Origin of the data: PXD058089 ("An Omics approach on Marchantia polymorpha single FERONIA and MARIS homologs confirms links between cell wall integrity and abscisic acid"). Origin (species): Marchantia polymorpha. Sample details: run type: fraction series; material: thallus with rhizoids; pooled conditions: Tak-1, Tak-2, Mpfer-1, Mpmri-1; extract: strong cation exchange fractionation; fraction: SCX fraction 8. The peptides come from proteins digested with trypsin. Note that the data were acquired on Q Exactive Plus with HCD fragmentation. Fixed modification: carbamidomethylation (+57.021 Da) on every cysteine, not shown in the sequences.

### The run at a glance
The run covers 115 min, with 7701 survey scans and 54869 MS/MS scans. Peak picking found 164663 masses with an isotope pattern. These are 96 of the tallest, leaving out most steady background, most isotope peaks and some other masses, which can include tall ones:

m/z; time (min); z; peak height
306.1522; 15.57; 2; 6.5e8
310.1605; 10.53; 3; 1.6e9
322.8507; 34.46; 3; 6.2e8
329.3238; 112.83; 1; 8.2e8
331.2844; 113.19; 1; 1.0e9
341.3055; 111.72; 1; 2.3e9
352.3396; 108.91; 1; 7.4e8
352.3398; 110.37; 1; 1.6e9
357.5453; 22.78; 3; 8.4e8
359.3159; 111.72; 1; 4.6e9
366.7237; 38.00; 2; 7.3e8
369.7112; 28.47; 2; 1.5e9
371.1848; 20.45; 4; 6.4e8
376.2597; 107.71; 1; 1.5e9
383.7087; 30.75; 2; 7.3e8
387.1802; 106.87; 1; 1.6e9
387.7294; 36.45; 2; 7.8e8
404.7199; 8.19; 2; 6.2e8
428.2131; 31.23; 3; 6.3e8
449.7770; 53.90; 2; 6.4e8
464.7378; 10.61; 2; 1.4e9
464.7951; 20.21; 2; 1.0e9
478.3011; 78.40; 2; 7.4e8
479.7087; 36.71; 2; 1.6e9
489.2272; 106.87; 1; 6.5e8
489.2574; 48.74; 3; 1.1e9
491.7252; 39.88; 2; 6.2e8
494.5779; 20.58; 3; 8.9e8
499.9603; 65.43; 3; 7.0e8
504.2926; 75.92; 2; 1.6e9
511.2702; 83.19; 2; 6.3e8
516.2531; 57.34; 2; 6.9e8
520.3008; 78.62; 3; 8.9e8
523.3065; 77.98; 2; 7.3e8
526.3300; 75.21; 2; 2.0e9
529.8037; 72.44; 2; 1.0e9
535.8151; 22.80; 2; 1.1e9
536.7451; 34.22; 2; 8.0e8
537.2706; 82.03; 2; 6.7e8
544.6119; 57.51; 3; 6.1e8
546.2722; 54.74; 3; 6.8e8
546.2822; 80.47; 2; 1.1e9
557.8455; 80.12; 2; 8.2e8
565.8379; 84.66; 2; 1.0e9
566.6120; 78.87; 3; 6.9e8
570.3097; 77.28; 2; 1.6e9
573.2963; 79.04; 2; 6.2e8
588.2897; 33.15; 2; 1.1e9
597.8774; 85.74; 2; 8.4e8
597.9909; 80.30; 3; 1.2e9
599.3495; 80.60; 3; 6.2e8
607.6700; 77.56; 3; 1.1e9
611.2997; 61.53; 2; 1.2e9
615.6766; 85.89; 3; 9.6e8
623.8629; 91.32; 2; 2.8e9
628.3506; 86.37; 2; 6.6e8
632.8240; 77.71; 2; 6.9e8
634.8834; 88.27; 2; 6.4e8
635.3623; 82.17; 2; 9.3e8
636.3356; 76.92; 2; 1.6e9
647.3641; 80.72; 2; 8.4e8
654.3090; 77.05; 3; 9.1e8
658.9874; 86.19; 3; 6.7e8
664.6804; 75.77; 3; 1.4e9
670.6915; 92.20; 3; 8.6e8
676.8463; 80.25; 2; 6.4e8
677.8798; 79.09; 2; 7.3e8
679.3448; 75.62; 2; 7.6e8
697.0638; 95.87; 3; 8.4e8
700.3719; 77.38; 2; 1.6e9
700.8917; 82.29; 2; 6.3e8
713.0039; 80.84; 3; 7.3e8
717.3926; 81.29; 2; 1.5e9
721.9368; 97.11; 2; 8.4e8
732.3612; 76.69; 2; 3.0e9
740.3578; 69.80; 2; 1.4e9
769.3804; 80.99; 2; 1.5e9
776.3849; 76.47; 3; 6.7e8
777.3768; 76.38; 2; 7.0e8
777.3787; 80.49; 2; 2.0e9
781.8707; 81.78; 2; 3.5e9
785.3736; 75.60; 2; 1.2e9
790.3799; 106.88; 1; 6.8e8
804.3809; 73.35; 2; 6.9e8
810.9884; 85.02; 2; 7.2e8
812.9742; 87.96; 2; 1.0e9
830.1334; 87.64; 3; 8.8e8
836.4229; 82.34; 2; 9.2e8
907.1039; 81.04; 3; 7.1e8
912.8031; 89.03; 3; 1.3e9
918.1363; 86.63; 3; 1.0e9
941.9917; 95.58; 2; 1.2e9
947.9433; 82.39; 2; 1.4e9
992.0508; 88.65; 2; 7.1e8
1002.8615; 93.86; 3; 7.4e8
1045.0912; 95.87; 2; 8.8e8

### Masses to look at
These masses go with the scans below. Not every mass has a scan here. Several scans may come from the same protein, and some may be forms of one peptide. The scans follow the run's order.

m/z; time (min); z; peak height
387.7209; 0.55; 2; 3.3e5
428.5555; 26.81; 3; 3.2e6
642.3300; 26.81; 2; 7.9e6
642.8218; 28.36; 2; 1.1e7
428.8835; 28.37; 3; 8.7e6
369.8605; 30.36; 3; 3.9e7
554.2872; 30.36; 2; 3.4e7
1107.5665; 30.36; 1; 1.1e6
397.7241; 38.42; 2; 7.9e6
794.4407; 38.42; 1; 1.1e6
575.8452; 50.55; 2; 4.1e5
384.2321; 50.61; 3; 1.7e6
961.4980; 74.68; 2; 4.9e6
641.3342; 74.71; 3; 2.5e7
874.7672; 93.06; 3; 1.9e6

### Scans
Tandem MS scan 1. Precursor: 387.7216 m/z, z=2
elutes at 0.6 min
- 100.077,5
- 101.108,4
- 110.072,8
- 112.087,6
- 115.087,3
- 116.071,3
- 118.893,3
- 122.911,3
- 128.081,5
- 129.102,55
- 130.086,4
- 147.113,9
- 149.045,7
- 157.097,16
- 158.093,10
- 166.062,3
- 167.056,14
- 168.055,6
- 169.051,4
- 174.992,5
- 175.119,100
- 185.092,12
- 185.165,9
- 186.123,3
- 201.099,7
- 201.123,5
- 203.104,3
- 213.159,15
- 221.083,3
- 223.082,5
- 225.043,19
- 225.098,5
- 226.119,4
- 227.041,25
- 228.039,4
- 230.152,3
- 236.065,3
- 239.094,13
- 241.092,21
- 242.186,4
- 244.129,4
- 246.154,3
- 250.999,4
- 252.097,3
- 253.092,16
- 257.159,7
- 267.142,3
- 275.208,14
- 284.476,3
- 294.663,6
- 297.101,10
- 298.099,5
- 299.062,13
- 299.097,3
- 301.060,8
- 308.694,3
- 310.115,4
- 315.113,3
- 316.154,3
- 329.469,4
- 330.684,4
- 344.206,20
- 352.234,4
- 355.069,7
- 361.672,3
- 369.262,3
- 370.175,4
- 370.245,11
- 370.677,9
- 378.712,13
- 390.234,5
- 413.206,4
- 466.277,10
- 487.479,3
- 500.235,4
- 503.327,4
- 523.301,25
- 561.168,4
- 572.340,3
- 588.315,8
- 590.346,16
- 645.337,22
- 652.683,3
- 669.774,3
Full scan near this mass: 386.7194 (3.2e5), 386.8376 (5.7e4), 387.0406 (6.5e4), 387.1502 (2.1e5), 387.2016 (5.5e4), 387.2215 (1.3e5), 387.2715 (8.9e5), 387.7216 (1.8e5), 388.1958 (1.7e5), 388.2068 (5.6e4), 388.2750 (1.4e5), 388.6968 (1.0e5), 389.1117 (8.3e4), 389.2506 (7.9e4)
ID: SPSLDKK (confidence 99%)
Protein: ABC-type xenobiotic transporter (AXG93_2550s1470, A0A176VLG8)
Ion assignments: 101.108: imm. K, 129.102: y1-H2O, 130.086: y1-NH3, 147.113: y1, 157.097: a2, 185.092: b2, 244.129: a3, 275.208: y2, 344.206: y6^2, 378.712: parent-H2O^2, 390.234: y3, 500.235: b5, 572.340: y5-H2O, 590.346: y5

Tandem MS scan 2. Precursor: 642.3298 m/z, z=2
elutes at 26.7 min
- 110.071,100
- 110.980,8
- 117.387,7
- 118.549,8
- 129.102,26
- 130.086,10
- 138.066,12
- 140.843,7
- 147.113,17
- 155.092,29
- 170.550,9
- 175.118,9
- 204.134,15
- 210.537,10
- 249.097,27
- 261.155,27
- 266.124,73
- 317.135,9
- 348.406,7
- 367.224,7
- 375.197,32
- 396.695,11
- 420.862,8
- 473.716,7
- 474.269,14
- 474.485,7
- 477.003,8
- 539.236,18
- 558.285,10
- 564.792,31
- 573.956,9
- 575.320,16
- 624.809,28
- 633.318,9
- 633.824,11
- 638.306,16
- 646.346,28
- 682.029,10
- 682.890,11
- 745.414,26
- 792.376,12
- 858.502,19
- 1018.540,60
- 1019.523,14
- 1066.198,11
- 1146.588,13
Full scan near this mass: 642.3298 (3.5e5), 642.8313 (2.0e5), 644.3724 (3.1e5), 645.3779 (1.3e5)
ID: HQCIVATVNGGK (confidence 99%)
Protein: 23 kDa subunit of oxygen evolving system of photosystem II (AXG93_509s1070, A0A176WBP4)
Ion assignments: 110.071: imm. H, 129.102: y1-H2O, 130.086: y1-NH3, 147.113: y1, 204.134: y2, 249.097: b2-NH3, 261.155: y3, 266.124: b2, 375.197: y4, 396.695: b7-H2O^2, 474.269: y5, 539.236: b4, 558.285: y6-NH3, 564.792: y11-H2O^2, 575.320: y6, 633.318: parent-H2O^2, 633.824: parent-NH3^2, 638.306: b5, 646.346: y7, 745.414: y8, 792.376: b7-H2O, 858.502: y9, 1018.540: y10, 1146.588: y11

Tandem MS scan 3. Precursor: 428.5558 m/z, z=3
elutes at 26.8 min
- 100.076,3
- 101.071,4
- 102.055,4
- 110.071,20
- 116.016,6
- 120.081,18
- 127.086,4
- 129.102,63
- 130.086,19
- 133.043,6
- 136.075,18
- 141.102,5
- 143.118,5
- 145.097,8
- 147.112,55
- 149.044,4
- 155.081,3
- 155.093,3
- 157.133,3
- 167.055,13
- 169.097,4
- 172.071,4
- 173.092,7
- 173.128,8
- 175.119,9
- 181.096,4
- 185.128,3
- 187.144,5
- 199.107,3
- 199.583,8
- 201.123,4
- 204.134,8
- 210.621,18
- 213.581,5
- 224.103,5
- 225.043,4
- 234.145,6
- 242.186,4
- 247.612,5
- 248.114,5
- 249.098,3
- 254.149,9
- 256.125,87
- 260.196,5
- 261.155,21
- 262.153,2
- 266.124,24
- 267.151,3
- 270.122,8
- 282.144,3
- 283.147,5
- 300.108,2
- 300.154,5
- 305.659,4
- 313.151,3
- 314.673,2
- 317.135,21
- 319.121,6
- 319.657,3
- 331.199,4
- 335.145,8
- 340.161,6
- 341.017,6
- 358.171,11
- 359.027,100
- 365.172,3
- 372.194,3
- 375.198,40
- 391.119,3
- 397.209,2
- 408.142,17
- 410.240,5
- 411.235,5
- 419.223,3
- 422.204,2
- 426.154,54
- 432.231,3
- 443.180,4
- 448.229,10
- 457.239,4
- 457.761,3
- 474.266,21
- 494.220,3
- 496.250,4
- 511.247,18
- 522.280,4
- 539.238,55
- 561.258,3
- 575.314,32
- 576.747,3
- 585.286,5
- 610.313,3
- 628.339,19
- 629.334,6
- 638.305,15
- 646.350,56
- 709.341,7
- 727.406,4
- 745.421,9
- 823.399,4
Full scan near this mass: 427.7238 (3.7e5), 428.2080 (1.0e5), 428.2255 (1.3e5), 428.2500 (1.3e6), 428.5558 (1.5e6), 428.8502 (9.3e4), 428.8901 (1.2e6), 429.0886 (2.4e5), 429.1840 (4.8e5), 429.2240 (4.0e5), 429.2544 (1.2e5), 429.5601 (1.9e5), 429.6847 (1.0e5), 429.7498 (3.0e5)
Same neutral mass as scan 2, at another charge and at about the same time. The peaks in common include scan 2's y1, y2, y3, y4, y5, y6, y7 and y8.
ID: HQCIVATVNGGK (confidence 99%)
Protein: 23 kDa subunit of oxygen evolving system of photosystem II (AXG93_509s1070, A0A176WBP4)
Ion assignments: 101.071: imm. Q, 110.071: imm. H, 129.102: y1-H2O, 130.086: y1-NH3, 133.043: imm. C(cam), 145.097: int AT-CO, 147.112: y1, 155.081: int AT-H2O, 172.071: int NG, 173.092: int AT, 173.128: int TV-CO, 201.123: int TV, 204.134: y2, 213.581: b3^2, 248.114: b2-H2O, 249.098: b2-NH3, 261.155: y3, 266.124: b2, 270.122: b4^2, 314.673: y7-H2O^2, 319.657: b5^2, 358.171: y4-NH3, 375.198: y4, 408.142: b3-H2O, 426.154: b3, 457.239: y5-NH3, 474.266: y5, 511.247: a4, 539.238: b4, 575.314: y6, 610.313: a5, 628.339: y7-H2O, 638.305: b5, 646.350: y7, 709.341: b6, 727.406: y8-H2O, 745.421: y8

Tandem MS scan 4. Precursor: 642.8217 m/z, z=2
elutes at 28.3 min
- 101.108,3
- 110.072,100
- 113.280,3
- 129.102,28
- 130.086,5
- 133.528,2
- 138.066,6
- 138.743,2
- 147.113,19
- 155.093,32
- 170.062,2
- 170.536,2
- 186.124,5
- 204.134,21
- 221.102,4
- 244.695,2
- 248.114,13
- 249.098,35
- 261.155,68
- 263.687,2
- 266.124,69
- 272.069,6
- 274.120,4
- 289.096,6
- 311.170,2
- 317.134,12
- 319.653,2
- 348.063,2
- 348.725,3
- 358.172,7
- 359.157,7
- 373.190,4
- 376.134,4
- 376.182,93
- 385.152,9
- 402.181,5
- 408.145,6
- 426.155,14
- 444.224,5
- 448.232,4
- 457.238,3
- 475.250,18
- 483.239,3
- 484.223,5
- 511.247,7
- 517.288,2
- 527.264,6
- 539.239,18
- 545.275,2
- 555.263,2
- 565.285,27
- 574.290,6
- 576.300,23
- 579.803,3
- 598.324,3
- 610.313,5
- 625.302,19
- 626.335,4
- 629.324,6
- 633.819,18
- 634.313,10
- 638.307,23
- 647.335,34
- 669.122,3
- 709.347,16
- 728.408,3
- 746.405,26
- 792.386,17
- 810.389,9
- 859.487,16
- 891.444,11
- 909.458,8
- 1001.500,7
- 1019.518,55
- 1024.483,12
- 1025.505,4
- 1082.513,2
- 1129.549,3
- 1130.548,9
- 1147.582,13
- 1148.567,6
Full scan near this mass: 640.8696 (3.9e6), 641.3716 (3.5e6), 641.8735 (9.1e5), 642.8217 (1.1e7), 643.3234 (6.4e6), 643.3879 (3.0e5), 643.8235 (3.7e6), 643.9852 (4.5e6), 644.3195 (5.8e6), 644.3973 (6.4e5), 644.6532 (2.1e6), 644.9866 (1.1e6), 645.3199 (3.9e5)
Compared with scan 3, this peptide measures about 0.98 Da heavier. The peaks in common include that scan's b2, b3, b4, b5, b6, y1, y2 and y3. Moved by the same mass: that scan's y4 to 376.182, y5 to 475.250, y6 to 576.300, y7 to 647.335, y8 to 746.405.
ID: HQCIVATVN[Deamidated]GGK (confidence 99%)
Protein: 23 kDa subunit of oxygen evolving system of photosystem II (AXG93_509s1070, A0A176WBP4)
Ion assignments: 101.108: imm. K, 110.072: imm. H, 129.102: y1-H2O, 130.086: y1-NH3, 147.113: y1, 186.124: y2-H2O, 204.134: y2, 248.114: b2-H2O, 249.098: b2-NH3, 261.155: y3, 266.124: b2, 274.120: int CI, 289.096: int QC, 358.172: y4-H2O, 359.157: y4-NH3, 373.190: int CIV, 376.182: y4, 402.181: int QCI, 408.145: b3-H2O, 426.155: b3, 444.224: int CIVA, 475.250: y5, 511.247: a4, 539.239: b4, 565.285: y11-H2O^2, 574.290: y11^2, 576.300: y6, 610.313: a5, 629.324: y7-H2O, 633.819: parent-H2O^2, 634.313: parent-NH3^2, 638.307: b5, 647.335: y7, 709.347: b6, 746.405: y8, 792.386: b7-H2O, 810.389: b7, 859.487: y9, 891.444: b8-H2O, 909.458: b8, 1001.500: y10-H2O, 1019.518: y10, 1024.483: b9, 1130.548: y11-NH3, 1147.582: y11

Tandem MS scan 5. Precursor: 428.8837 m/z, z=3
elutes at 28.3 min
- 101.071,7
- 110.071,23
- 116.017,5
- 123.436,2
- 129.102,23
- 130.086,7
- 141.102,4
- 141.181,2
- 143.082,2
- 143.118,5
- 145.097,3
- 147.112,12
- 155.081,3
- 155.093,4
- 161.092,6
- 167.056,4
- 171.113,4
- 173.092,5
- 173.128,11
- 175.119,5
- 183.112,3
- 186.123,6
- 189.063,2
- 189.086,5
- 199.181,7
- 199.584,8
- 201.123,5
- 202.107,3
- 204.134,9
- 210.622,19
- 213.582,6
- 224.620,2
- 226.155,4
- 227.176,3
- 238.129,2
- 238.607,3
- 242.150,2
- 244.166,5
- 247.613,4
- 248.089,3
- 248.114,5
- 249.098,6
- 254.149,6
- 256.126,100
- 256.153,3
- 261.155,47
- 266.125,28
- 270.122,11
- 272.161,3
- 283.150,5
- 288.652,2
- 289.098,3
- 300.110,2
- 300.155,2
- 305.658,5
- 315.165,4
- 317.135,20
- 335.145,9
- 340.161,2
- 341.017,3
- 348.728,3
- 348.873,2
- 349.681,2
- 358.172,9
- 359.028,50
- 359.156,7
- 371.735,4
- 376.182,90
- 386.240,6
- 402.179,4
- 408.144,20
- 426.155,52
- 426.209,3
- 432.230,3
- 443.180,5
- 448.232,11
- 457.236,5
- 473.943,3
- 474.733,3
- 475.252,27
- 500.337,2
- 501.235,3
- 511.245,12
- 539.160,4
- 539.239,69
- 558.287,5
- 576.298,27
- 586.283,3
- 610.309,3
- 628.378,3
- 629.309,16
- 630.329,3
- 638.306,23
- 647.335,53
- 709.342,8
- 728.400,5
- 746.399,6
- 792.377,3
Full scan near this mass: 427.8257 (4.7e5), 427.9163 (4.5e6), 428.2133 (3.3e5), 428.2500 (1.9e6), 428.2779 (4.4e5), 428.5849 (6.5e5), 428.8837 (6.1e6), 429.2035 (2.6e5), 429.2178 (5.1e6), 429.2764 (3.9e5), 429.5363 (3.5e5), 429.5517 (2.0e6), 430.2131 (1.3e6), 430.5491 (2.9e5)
The same neutral mass as scan 4, in a different charge state and at about the same time. The peaks in common include scan 4's y1, y2, y3, y4, y5, y6, y7 and y8.
ID: HQCIVATVN[Deamidated]GGK (confidence 99%)
Protein: 23 kDa subunit of oxygen evolving system of photosystem II (AXG93_509s1070, A0A176WBP4)
Ion assignments: 101.071: imm. Q, 110.071: imm. H, 129.102: y1-H2O, 130.086: y1-NH3, 143.118: int VA-CO, 145.097: int AT-CO, 147.112: y1, 155.081: int AT-H2O, 171.113: int VA, 173.092: int AT, 173.128: int TV-CO, 183.112: int TV-H2O, 186.123: y2-H2O, 201.123: int TV, 204.134: y2, 213.582: b3^2, 238.129: y5^2, 248.114: b2-H2O, 249.098: b2-NH3, 254.149: int VAT-H2O, 261.155: y3, 266.125: b2, 270.122: b4^2, 272.161: int VAT, 288.652: y6^2, 289.098: int QC, 315.165: y7-H2O^2, 358.172: y4-H2O, 359.156: y4-NH3, 376.182: y4, 402.179: int QCI, 408.144: b3-H2O, 426.155: b3, 475.252: y5, 511.245: a4, 539.239: b4, 558.287: y6-H2O, 576.298: y6, 610.309: a5, 638.306: b5, 647.335: y7, 709.342: b6, 728.400: y8-H2O, 746.399: y8, 792.377: b7-H2O

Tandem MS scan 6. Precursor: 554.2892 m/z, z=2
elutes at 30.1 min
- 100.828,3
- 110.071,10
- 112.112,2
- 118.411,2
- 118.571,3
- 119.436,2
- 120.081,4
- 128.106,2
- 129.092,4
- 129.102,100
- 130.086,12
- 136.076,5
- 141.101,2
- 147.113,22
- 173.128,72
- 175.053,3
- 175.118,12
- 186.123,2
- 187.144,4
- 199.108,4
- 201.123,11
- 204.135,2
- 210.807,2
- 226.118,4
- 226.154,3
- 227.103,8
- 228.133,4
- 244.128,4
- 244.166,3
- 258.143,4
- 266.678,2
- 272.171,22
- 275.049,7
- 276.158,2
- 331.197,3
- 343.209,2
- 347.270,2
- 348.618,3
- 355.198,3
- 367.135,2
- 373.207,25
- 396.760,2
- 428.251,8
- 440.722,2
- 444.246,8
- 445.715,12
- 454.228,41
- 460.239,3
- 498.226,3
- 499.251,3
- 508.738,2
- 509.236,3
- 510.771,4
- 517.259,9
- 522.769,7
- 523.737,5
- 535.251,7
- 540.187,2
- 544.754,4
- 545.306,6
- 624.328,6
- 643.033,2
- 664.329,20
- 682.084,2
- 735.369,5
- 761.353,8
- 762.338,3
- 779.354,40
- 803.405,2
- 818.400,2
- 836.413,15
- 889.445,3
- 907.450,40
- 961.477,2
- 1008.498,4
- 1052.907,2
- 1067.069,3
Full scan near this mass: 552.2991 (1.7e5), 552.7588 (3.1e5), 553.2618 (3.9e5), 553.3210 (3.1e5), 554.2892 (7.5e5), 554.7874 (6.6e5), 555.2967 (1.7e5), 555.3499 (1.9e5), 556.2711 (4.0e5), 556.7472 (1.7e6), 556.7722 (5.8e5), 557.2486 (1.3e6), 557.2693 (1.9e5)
ID: SIKDFGSPEK (confidence 99%)
Protein: 23 kDa subunit of oxygen evolving system of photosystem II (AXG93_509s1070, A0A176WBP4)
Ion assignments: 120.081: imm. F, 129.102: y1-H2O, 130.086: y1-NH3, 147.113: y1, 173.128: a2, 199.108: int PE-CO, 201.123: b2, 227.103: int PE, 244.128: int KD, 258.143: y2-H2O, 276.158: y2, 355.198: y3-H2O, 373.207: y3, 444.246: b4, 445.715: y8-NH3^2, 454.228: y8^2, 460.239: y4, 499.251: y5-H2O, 510.771: y9^2, 517.259: y5, 664.329: y6, 735.369: b7, 779.354: y7, 889.445: y8-H2O, 907.450: y8

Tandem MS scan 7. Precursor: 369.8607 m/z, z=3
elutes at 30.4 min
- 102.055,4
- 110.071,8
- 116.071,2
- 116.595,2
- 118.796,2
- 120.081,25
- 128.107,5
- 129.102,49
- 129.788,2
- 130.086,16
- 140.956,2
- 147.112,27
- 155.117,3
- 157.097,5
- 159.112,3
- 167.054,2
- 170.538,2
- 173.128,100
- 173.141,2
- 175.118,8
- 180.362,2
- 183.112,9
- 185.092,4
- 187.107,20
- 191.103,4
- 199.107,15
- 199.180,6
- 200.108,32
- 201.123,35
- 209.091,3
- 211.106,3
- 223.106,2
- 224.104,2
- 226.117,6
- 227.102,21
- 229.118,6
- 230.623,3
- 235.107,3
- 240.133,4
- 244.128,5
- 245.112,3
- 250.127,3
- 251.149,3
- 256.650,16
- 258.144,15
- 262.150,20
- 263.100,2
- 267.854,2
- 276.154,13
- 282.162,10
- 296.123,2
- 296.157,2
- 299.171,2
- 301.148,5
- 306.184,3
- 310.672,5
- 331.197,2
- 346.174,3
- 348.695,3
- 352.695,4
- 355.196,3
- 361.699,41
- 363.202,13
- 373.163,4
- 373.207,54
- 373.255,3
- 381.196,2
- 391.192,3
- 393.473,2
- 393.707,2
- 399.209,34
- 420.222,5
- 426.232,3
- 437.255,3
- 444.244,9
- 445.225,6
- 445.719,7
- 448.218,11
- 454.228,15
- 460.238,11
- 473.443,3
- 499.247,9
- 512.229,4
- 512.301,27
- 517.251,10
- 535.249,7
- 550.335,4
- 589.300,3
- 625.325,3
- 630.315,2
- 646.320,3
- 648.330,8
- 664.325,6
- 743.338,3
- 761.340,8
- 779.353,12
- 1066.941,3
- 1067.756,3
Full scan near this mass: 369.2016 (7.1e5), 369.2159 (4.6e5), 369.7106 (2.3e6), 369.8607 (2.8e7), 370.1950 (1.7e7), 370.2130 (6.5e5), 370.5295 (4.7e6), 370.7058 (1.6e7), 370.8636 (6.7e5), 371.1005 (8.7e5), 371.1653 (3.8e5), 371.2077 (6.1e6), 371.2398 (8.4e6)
Same neutral mass as scan 6, in a different charge state and at about the same time. Shared peaks include scan 6's b4, y1, y2, y3, y4, y6, y7 and y8^2.
ID: SIKDFGSPEK (confidence 99%)
Protein: 23 kDa subunit of oxygen evolving system of photosystem II (AXG93_509s1070, A0A176WBP4)
Ion assignments: 102.055: imm. E, 120.081: imm. F, 129.102: y1-H2O, 130.086: y1-NH3, 147.112: y1, 157.097: int SP-CO, 173.128: a2, 183.112: b2-H2O, 185.092: int SP, 187.107: y3^2, 199.107: int PE-CO, 201.123: b2, 209.091: int PE-H2O, 227.102: int PE, 230.623: y4^2, 235.107: int DF-CO, 244.128: int KD, 250.127: y5-H2O^2, 258.144: y2-H2O, 263.100: int DF, 276.154: y2, 296.157: b5^2, 355.196: y3-H2O, 373.207: y3, 426.232: b4-H2O, 444.244: b4, 445.225: y8-H2O^2, 445.719: y8-NH3^2, 448.218: int KDFG, 454.228: y8^2, 460.238: y4, 499.247: y5-H2O, 646.320: y6-H2O, 648.330: b6, 664.325: y6, 761.340: y7-H2O, 779.353: y7

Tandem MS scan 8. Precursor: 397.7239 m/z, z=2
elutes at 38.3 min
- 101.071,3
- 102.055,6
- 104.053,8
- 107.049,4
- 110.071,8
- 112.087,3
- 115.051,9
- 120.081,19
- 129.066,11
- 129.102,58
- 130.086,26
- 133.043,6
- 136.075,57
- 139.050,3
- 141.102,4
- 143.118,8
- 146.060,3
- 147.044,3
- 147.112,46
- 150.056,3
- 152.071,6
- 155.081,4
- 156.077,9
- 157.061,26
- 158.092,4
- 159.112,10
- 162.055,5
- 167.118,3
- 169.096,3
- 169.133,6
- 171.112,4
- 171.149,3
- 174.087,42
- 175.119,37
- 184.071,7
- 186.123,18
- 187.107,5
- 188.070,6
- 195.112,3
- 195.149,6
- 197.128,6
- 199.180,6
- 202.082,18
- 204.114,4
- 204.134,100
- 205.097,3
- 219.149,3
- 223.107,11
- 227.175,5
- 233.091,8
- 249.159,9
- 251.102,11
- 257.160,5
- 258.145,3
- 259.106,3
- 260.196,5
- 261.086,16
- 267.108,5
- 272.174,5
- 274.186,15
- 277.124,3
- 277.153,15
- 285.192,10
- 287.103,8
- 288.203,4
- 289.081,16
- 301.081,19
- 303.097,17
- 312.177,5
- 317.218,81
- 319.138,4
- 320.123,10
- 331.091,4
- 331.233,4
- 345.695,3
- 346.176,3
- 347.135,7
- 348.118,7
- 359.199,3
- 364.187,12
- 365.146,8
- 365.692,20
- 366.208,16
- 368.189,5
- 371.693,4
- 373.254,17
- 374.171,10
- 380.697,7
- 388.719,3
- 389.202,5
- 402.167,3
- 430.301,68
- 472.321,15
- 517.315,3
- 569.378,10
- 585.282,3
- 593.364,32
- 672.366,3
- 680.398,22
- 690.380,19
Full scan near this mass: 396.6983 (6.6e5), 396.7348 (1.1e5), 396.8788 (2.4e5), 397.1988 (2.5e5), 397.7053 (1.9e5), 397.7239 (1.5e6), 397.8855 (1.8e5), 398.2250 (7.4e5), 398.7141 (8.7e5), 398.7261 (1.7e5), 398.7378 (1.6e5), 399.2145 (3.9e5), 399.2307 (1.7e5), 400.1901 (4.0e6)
ID: NSYLLGK (confidence 99%)
Protein: 23 kDa subunit of oxygen evolving system of photosystem II (AXG93_509s1070, A0A176WBP4)
Ion assignments: 129.102: y1-H2O, 130.086: y1-NH3, 136.075: imm. Y, 143.118: int LG-CO, 147.112: y1, 171.112: int LG, 174.087: a2, 184.071: b2-H2O, 186.123: y2-H2O, 187.107: y2-NH3, 199.180: int LL-CO, 202.082: b2, 204.134: y2, 223.107: int SY-CO, 227.175: int LL, 233.091: int SY-H2O, 249.159: int YL-CO, 251.102: int SY, 277.153: int YL, 317.218: y3, 346.176: int SYL-H2O, 347.135: b3-H2O, 348.118: b3-NH3, 364.187: int SYL, 365.146: b3, 388.719: parent-H2O^2, 430.301: y4, 593.364: y5, 680.398: y6

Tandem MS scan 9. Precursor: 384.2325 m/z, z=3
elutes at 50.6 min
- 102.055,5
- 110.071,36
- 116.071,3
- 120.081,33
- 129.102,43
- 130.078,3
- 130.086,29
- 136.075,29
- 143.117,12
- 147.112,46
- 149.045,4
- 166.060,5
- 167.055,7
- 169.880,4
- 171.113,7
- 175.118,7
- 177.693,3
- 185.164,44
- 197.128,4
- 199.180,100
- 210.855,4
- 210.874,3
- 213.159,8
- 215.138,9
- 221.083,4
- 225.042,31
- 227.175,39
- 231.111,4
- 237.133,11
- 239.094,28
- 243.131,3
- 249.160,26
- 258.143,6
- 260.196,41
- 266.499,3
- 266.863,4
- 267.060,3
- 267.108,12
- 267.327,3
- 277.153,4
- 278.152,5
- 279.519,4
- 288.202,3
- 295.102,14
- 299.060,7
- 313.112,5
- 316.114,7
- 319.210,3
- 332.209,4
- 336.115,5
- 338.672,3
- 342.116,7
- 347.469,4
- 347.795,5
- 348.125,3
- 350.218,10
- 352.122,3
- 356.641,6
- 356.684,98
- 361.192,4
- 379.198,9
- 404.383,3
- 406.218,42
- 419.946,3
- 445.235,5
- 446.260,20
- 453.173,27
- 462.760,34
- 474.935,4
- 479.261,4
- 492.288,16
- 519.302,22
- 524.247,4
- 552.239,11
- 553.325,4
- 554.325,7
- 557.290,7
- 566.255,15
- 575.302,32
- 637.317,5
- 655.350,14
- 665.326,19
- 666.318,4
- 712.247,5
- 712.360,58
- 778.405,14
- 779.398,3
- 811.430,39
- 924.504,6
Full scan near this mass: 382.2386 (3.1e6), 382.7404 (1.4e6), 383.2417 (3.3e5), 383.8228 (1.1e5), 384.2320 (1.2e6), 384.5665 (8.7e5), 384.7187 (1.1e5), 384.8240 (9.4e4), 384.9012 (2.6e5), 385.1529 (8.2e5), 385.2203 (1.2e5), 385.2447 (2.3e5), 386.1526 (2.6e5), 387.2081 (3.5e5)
ID: IILVHEGEIK (confidence 99%)
Protein: ABC-type xenobiotic transporter (AXG93_2550s1470, A0A176VLG8)
Ion assignments: 102.055: imm. E, 110.071: imm. H, 129.102: y1-H2O, 130.086: y1-NH3, 147.112: y1, 185.164: int LV-CO, 199.180: a2, 213.159: int LV, 227.175: b2, 237.133: int VH, 260.196: y2, 267.108: int HE, 316.114: int EGE, 350.218: int LVH, 356.684: y6^2, 406.218: y7^2, 446.260: y4, 453.173: int HEGE, 462.760: y8^2, 479.261: int LVHE, 519.302: y9^2, 557.290: y5-H2O, 575.302: y5, 712.360: y6, 811.430: y7, 924.504: y8

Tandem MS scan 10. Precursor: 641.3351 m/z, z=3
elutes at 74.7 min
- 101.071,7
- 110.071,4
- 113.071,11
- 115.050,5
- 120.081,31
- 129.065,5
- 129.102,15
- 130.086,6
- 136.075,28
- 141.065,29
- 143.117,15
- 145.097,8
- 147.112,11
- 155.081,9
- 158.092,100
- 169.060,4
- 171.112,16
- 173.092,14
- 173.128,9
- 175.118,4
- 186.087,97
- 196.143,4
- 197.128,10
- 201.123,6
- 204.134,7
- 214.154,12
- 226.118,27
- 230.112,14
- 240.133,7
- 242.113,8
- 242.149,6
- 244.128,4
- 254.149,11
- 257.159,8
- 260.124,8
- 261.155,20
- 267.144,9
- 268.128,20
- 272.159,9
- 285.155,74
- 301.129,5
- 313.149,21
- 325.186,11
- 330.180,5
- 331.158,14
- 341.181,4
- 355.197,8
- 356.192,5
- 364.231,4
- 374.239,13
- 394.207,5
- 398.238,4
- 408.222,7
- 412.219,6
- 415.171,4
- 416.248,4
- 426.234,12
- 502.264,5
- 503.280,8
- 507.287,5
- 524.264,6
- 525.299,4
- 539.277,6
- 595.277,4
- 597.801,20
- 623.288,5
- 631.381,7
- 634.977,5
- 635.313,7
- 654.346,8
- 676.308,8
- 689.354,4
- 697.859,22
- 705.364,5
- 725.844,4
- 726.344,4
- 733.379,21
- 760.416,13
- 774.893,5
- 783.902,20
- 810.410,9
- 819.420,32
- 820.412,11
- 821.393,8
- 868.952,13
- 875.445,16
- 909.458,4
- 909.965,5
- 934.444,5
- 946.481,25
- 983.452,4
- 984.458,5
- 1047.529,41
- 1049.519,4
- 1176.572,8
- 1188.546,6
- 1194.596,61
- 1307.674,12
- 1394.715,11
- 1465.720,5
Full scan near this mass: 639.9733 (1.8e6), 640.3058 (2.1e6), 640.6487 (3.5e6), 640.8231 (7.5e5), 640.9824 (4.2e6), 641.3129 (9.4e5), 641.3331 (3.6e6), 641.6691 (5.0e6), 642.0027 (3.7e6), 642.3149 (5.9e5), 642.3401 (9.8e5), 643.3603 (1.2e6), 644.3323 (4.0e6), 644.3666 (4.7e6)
ID: NAVATASIFTADEKELGGK (confidence 99%)
Protein: 23 kDa subunit of oxygen evolving system of photosystem II (AXG93_509s1070, A0A176WBP4)
Ion assignments: 115.050: int GG, 120.081: imm. F, 129.102: y1-H2O, 130.086: y1-NH3, 143.117: int AV-CO, 145.097: int AT-CO, 147.112: y1, 155.081: int AT-H2O, 158.092: a2, 169.060: b2-NH3, 171.112: int AV, 173.092: int AT, 173.128: int SI-CO, 186.087: b2, 201.123: int SI, 204.134: y2, 242.113: int TAS-H2O, 242.149: int AVA, 244.128: y3-NH3, 254.149: int VAT-H2O, 257.159: a3, 260.124: int TAS, 261.155: y3, 267.144: b3-H2O, 268.128: b3-NH3, 272.159: int VAT, 285.155: b3, 331.158: int ATAS, 356.192: b4, 374.239: y4, 503.280: y5, 524.264: y10^2, 597.801: y11^2, 631.381: y6, 654.346: y12^2, 697.859: y13^2, 733.379: y14^2, 760.416: y7, 783.902: y15^2, 810.410: y16-H2O^2, 819.420: y16^2, 868.952: y17^2, 946.481: y9, 1194.596: y11, 1307.674: y12, 1394.715: y13

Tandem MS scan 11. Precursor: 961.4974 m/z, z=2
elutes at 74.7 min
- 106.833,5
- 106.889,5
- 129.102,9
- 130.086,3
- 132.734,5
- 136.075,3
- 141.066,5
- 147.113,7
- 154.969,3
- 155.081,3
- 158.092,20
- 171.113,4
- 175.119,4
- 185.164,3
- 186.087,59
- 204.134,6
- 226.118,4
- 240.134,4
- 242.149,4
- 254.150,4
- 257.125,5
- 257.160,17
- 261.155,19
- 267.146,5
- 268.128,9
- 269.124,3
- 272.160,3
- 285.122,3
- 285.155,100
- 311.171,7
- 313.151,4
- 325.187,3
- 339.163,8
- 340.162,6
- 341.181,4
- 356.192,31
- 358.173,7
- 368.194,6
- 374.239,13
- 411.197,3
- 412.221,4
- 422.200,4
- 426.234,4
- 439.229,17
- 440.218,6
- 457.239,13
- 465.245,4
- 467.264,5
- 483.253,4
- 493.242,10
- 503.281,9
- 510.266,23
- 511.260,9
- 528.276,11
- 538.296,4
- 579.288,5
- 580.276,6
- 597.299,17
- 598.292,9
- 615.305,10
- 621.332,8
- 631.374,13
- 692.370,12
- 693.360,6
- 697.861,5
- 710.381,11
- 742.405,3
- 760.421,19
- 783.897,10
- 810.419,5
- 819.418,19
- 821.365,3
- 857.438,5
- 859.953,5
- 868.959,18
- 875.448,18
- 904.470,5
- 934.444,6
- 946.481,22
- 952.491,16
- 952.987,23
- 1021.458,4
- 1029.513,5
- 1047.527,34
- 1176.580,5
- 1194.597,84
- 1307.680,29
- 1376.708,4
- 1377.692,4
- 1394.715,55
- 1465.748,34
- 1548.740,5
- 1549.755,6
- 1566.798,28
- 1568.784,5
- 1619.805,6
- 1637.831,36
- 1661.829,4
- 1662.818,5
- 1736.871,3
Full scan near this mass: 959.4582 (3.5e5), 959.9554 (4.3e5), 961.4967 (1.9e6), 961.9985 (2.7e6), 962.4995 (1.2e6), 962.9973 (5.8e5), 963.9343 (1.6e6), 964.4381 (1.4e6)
Same neutral mass as scan 10, in a different charge state and at about the same time. The peaks in common include that scan's y9, y11, y12, y13, y13^2, y15^2, y16^2 and y17^2.
ID: NAVATASIFTADEKELGGK (confidence 99%)
Protein: 23 kDa subunit of oxygen evolving system of photosystem II (AXG93_509s1070, A0A176WBP4)
Ion assignments: 129.102: y1-H2O, 130.086: y1-NH3, 147.113: y1, 158.092: a2, 171.113: int AV, 186.087: b2, 204.134: y2, 242.149: int AVA, 254.150: int VAT-H2O, 257.160: a3, 261.155: y3, 267.146: b3-H2O, 268.128: b3-NH3, 272.160: int VAT, 285.155: b3, 339.163: b4-NH3, 356.192: b4, 374.239: y4, 439.229: b5-H2O, 457.239: b5, 503.281: y5, 510.266: b6-H2O, 528.276: b6, 597.299: b7-H2O, 615.305: b7, 631.374: y6, 697.861: y13^2, 710.381: b8-H2O, 742.405: y7-H2O, 760.421: y7, 783.897: y15^2, 810.419: y16-H2O^2, 819.418: y16^2, 859.953: y17-H2O^2, 868.959: y17^2, 904.470: y18^2, 946.481: y9, 952.491: parent-H2O^2, 952.987: parent-NH3^2, 1029.513: y10-H2O, 1176.580: y11-H2O, 1194.597: y11, 1307.680: y12, 1376.708: y13-H2O, 1377.692: y13-NH3, 1394.715: y13, 1465.748: y14, 1548.740: b15, 1549.755: b15 13C, 1566.798: y15, 1637.831: y16, 1661.829: b16, 1662.818: b16 13C

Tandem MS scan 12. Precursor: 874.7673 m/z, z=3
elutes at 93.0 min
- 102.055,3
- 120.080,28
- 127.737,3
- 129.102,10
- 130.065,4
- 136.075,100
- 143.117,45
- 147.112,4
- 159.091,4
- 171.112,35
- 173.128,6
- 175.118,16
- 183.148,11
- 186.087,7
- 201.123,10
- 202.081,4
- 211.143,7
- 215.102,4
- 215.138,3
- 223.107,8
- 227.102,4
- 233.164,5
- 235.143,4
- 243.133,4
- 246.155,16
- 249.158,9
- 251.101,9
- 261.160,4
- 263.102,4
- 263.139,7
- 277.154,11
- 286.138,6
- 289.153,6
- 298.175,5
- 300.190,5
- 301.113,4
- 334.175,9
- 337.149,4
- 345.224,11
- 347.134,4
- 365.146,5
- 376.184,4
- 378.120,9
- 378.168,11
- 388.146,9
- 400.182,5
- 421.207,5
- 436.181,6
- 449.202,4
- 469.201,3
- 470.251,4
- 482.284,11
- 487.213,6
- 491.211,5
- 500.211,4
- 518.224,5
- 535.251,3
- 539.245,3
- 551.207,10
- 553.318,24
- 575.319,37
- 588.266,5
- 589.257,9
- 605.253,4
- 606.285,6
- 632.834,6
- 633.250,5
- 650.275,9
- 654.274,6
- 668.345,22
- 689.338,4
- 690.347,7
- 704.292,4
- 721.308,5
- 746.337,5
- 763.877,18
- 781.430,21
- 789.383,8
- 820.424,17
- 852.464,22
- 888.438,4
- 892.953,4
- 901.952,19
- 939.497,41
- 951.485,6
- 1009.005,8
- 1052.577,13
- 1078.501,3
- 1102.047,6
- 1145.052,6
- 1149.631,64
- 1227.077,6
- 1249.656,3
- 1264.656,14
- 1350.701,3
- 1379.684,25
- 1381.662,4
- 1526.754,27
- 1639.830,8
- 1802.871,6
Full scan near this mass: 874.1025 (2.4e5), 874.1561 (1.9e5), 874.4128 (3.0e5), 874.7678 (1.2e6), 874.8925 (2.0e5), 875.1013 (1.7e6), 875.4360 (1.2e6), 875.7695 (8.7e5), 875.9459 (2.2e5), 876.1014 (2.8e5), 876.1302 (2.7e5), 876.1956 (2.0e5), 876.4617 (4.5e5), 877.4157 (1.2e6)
ID: AVYSNADVYLFDDPLSALDAHVAR (confidence 99%)
Protein: ABC-type xenobiotic transporter (AXG93_2550s1470, A0A176VLG8)
Ion assignments: 120.080: imm. F, 136.075: imm. Y, 143.117: a2, 171.112: b2, 173.128: int LS-CO, 175.118: y1, 183.148: int PL-CO, 186.087: int NA, 201.123: int LS, 202.081: int SN, 211.143: int PL, 215.102: int DV, 223.107: int YS-CO, 233.164: int LF-CO, 235.143: int VY-CO, 246.155: y2, 249.158: int YL-CO, 251.101: int YS, 261.160: int LF, 263.102: int FD, 263.139: int VY, 277.154: int YL, 286.138: int ADV, 298.175: int PLS, 301.113: int NAD, 334.175: b3, 345.224: y3, 347.134: int YSN-H2O, 365.146: int YSN, 376.184: int LFD, 388.146: int SNAD, 400.182: int NADV, 421.207: b4, 436.181: int YSNA, 449.202: int ADVY, 470.251: y9^2, 482.284: y4, 491.211: int LFDD, 518.224: b5-NH3, 535.251: b5, 539.245: int YLFD, 553.318: y5, 575.319: y11^2, 589.257: b6-NH3, 606.285: b6, 632.834: y12^2, 668.345: y6, 690.347: y13^2, 704.292: b7-NH3, 721.308: b7, 763.877: y14^2, 781.430: y7, 820.424: y15^2, 852.464: y8, 892.953: y16-H2O^2, 901.952: y16^2, 939.497: y9, 951.485: y17^2, 1009.005: y18^2, 1052.577: y10, 1145.052: y21^2, 1149.631: y11, 1264.656: y12, 1379.684: y13, 1526.754: y14, 1639.830: y15

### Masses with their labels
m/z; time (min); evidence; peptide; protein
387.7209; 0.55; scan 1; SPSLDKK; ABC-type xenobiotic transporter (A0A176VLG8)
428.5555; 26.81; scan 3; HQCIVATVNGGK; 23 kDa subunit of oxygen evolving system of photosystem II (A0A176WBP4)
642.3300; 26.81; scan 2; HQCIVATVNGGK; 23 kDa subunit of oxygen evolving system of photosystem II (A0A176WBP4)
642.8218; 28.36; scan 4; HQCIVATVN[Deamidated]GGK; 23 kDa subunit of oxygen evolving system of photosystem II (A0A176WBP4)
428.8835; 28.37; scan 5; HQCIVATVN[Deamidated]GGK; 23 kDa subunit of oxygen evolving system of photosystem II (A0A176WBP4)
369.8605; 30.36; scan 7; SIKDFGSPEK; 23 kDa subunit of oxygen evolving system of photosystem II (A0A176WBP4)
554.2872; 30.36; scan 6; SIKDFGSPEK; 23 kDa subunit of oxygen evolving system of photosystem II (A0A176WBP4)
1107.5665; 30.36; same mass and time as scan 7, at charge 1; SIKDFGSPEK; 23 kDa subunit of oxygen evolving system of photosystem II (A0A176WBP4)
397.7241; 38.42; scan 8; NSYLLGK; 23 kDa subunit of oxygen evolving system of photosystem II (A0A176WBP4)
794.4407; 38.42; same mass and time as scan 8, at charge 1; NSYLLGK; 23 kDa subunit of oxygen evolving system of photosystem II (A0A176WBP4)
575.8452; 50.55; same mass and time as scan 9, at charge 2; IILVHEGEIK; ABC-type xenobiotic transporter (A0A176VLG8)
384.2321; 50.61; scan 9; IILVHEGEIK; ABC-type xenobiotic transporter (A0A176VLG8)
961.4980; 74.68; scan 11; NAVATASIFTADEKELGGK; 23 kDa subunit of oxygen evolving system of photosystem II (A0A176WBP4)
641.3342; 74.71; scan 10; NAVATASIFTADEKELGGK; 23 kDa subunit of oxygen evolving system of photosystem II (A0A176WBP4)
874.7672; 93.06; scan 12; AVYSNADVYLFDDPLSALDAHVAR; ABC-type xenobiotic transporter (A0A176VLG8)

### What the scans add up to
- Scans 1, 9 and 12: 3 peptides of ABC-type xenobiotic transporter (AXG93_2550s1470, A0A176VLG8). These scans cover residues 758-781, 813-822 and 878-884 of its 1640 residues.
- Scans 2, 3, 4, 5, 6, 7, 8, 10 and 11: 4 peptides of 23 kDa subunit of oxygen evolving system of photosystem II (AXG93_509s1070, A0A176WBP4). These scans cover residues 167-176, 181-187, 203-221 and 241-252 of its 283 residues.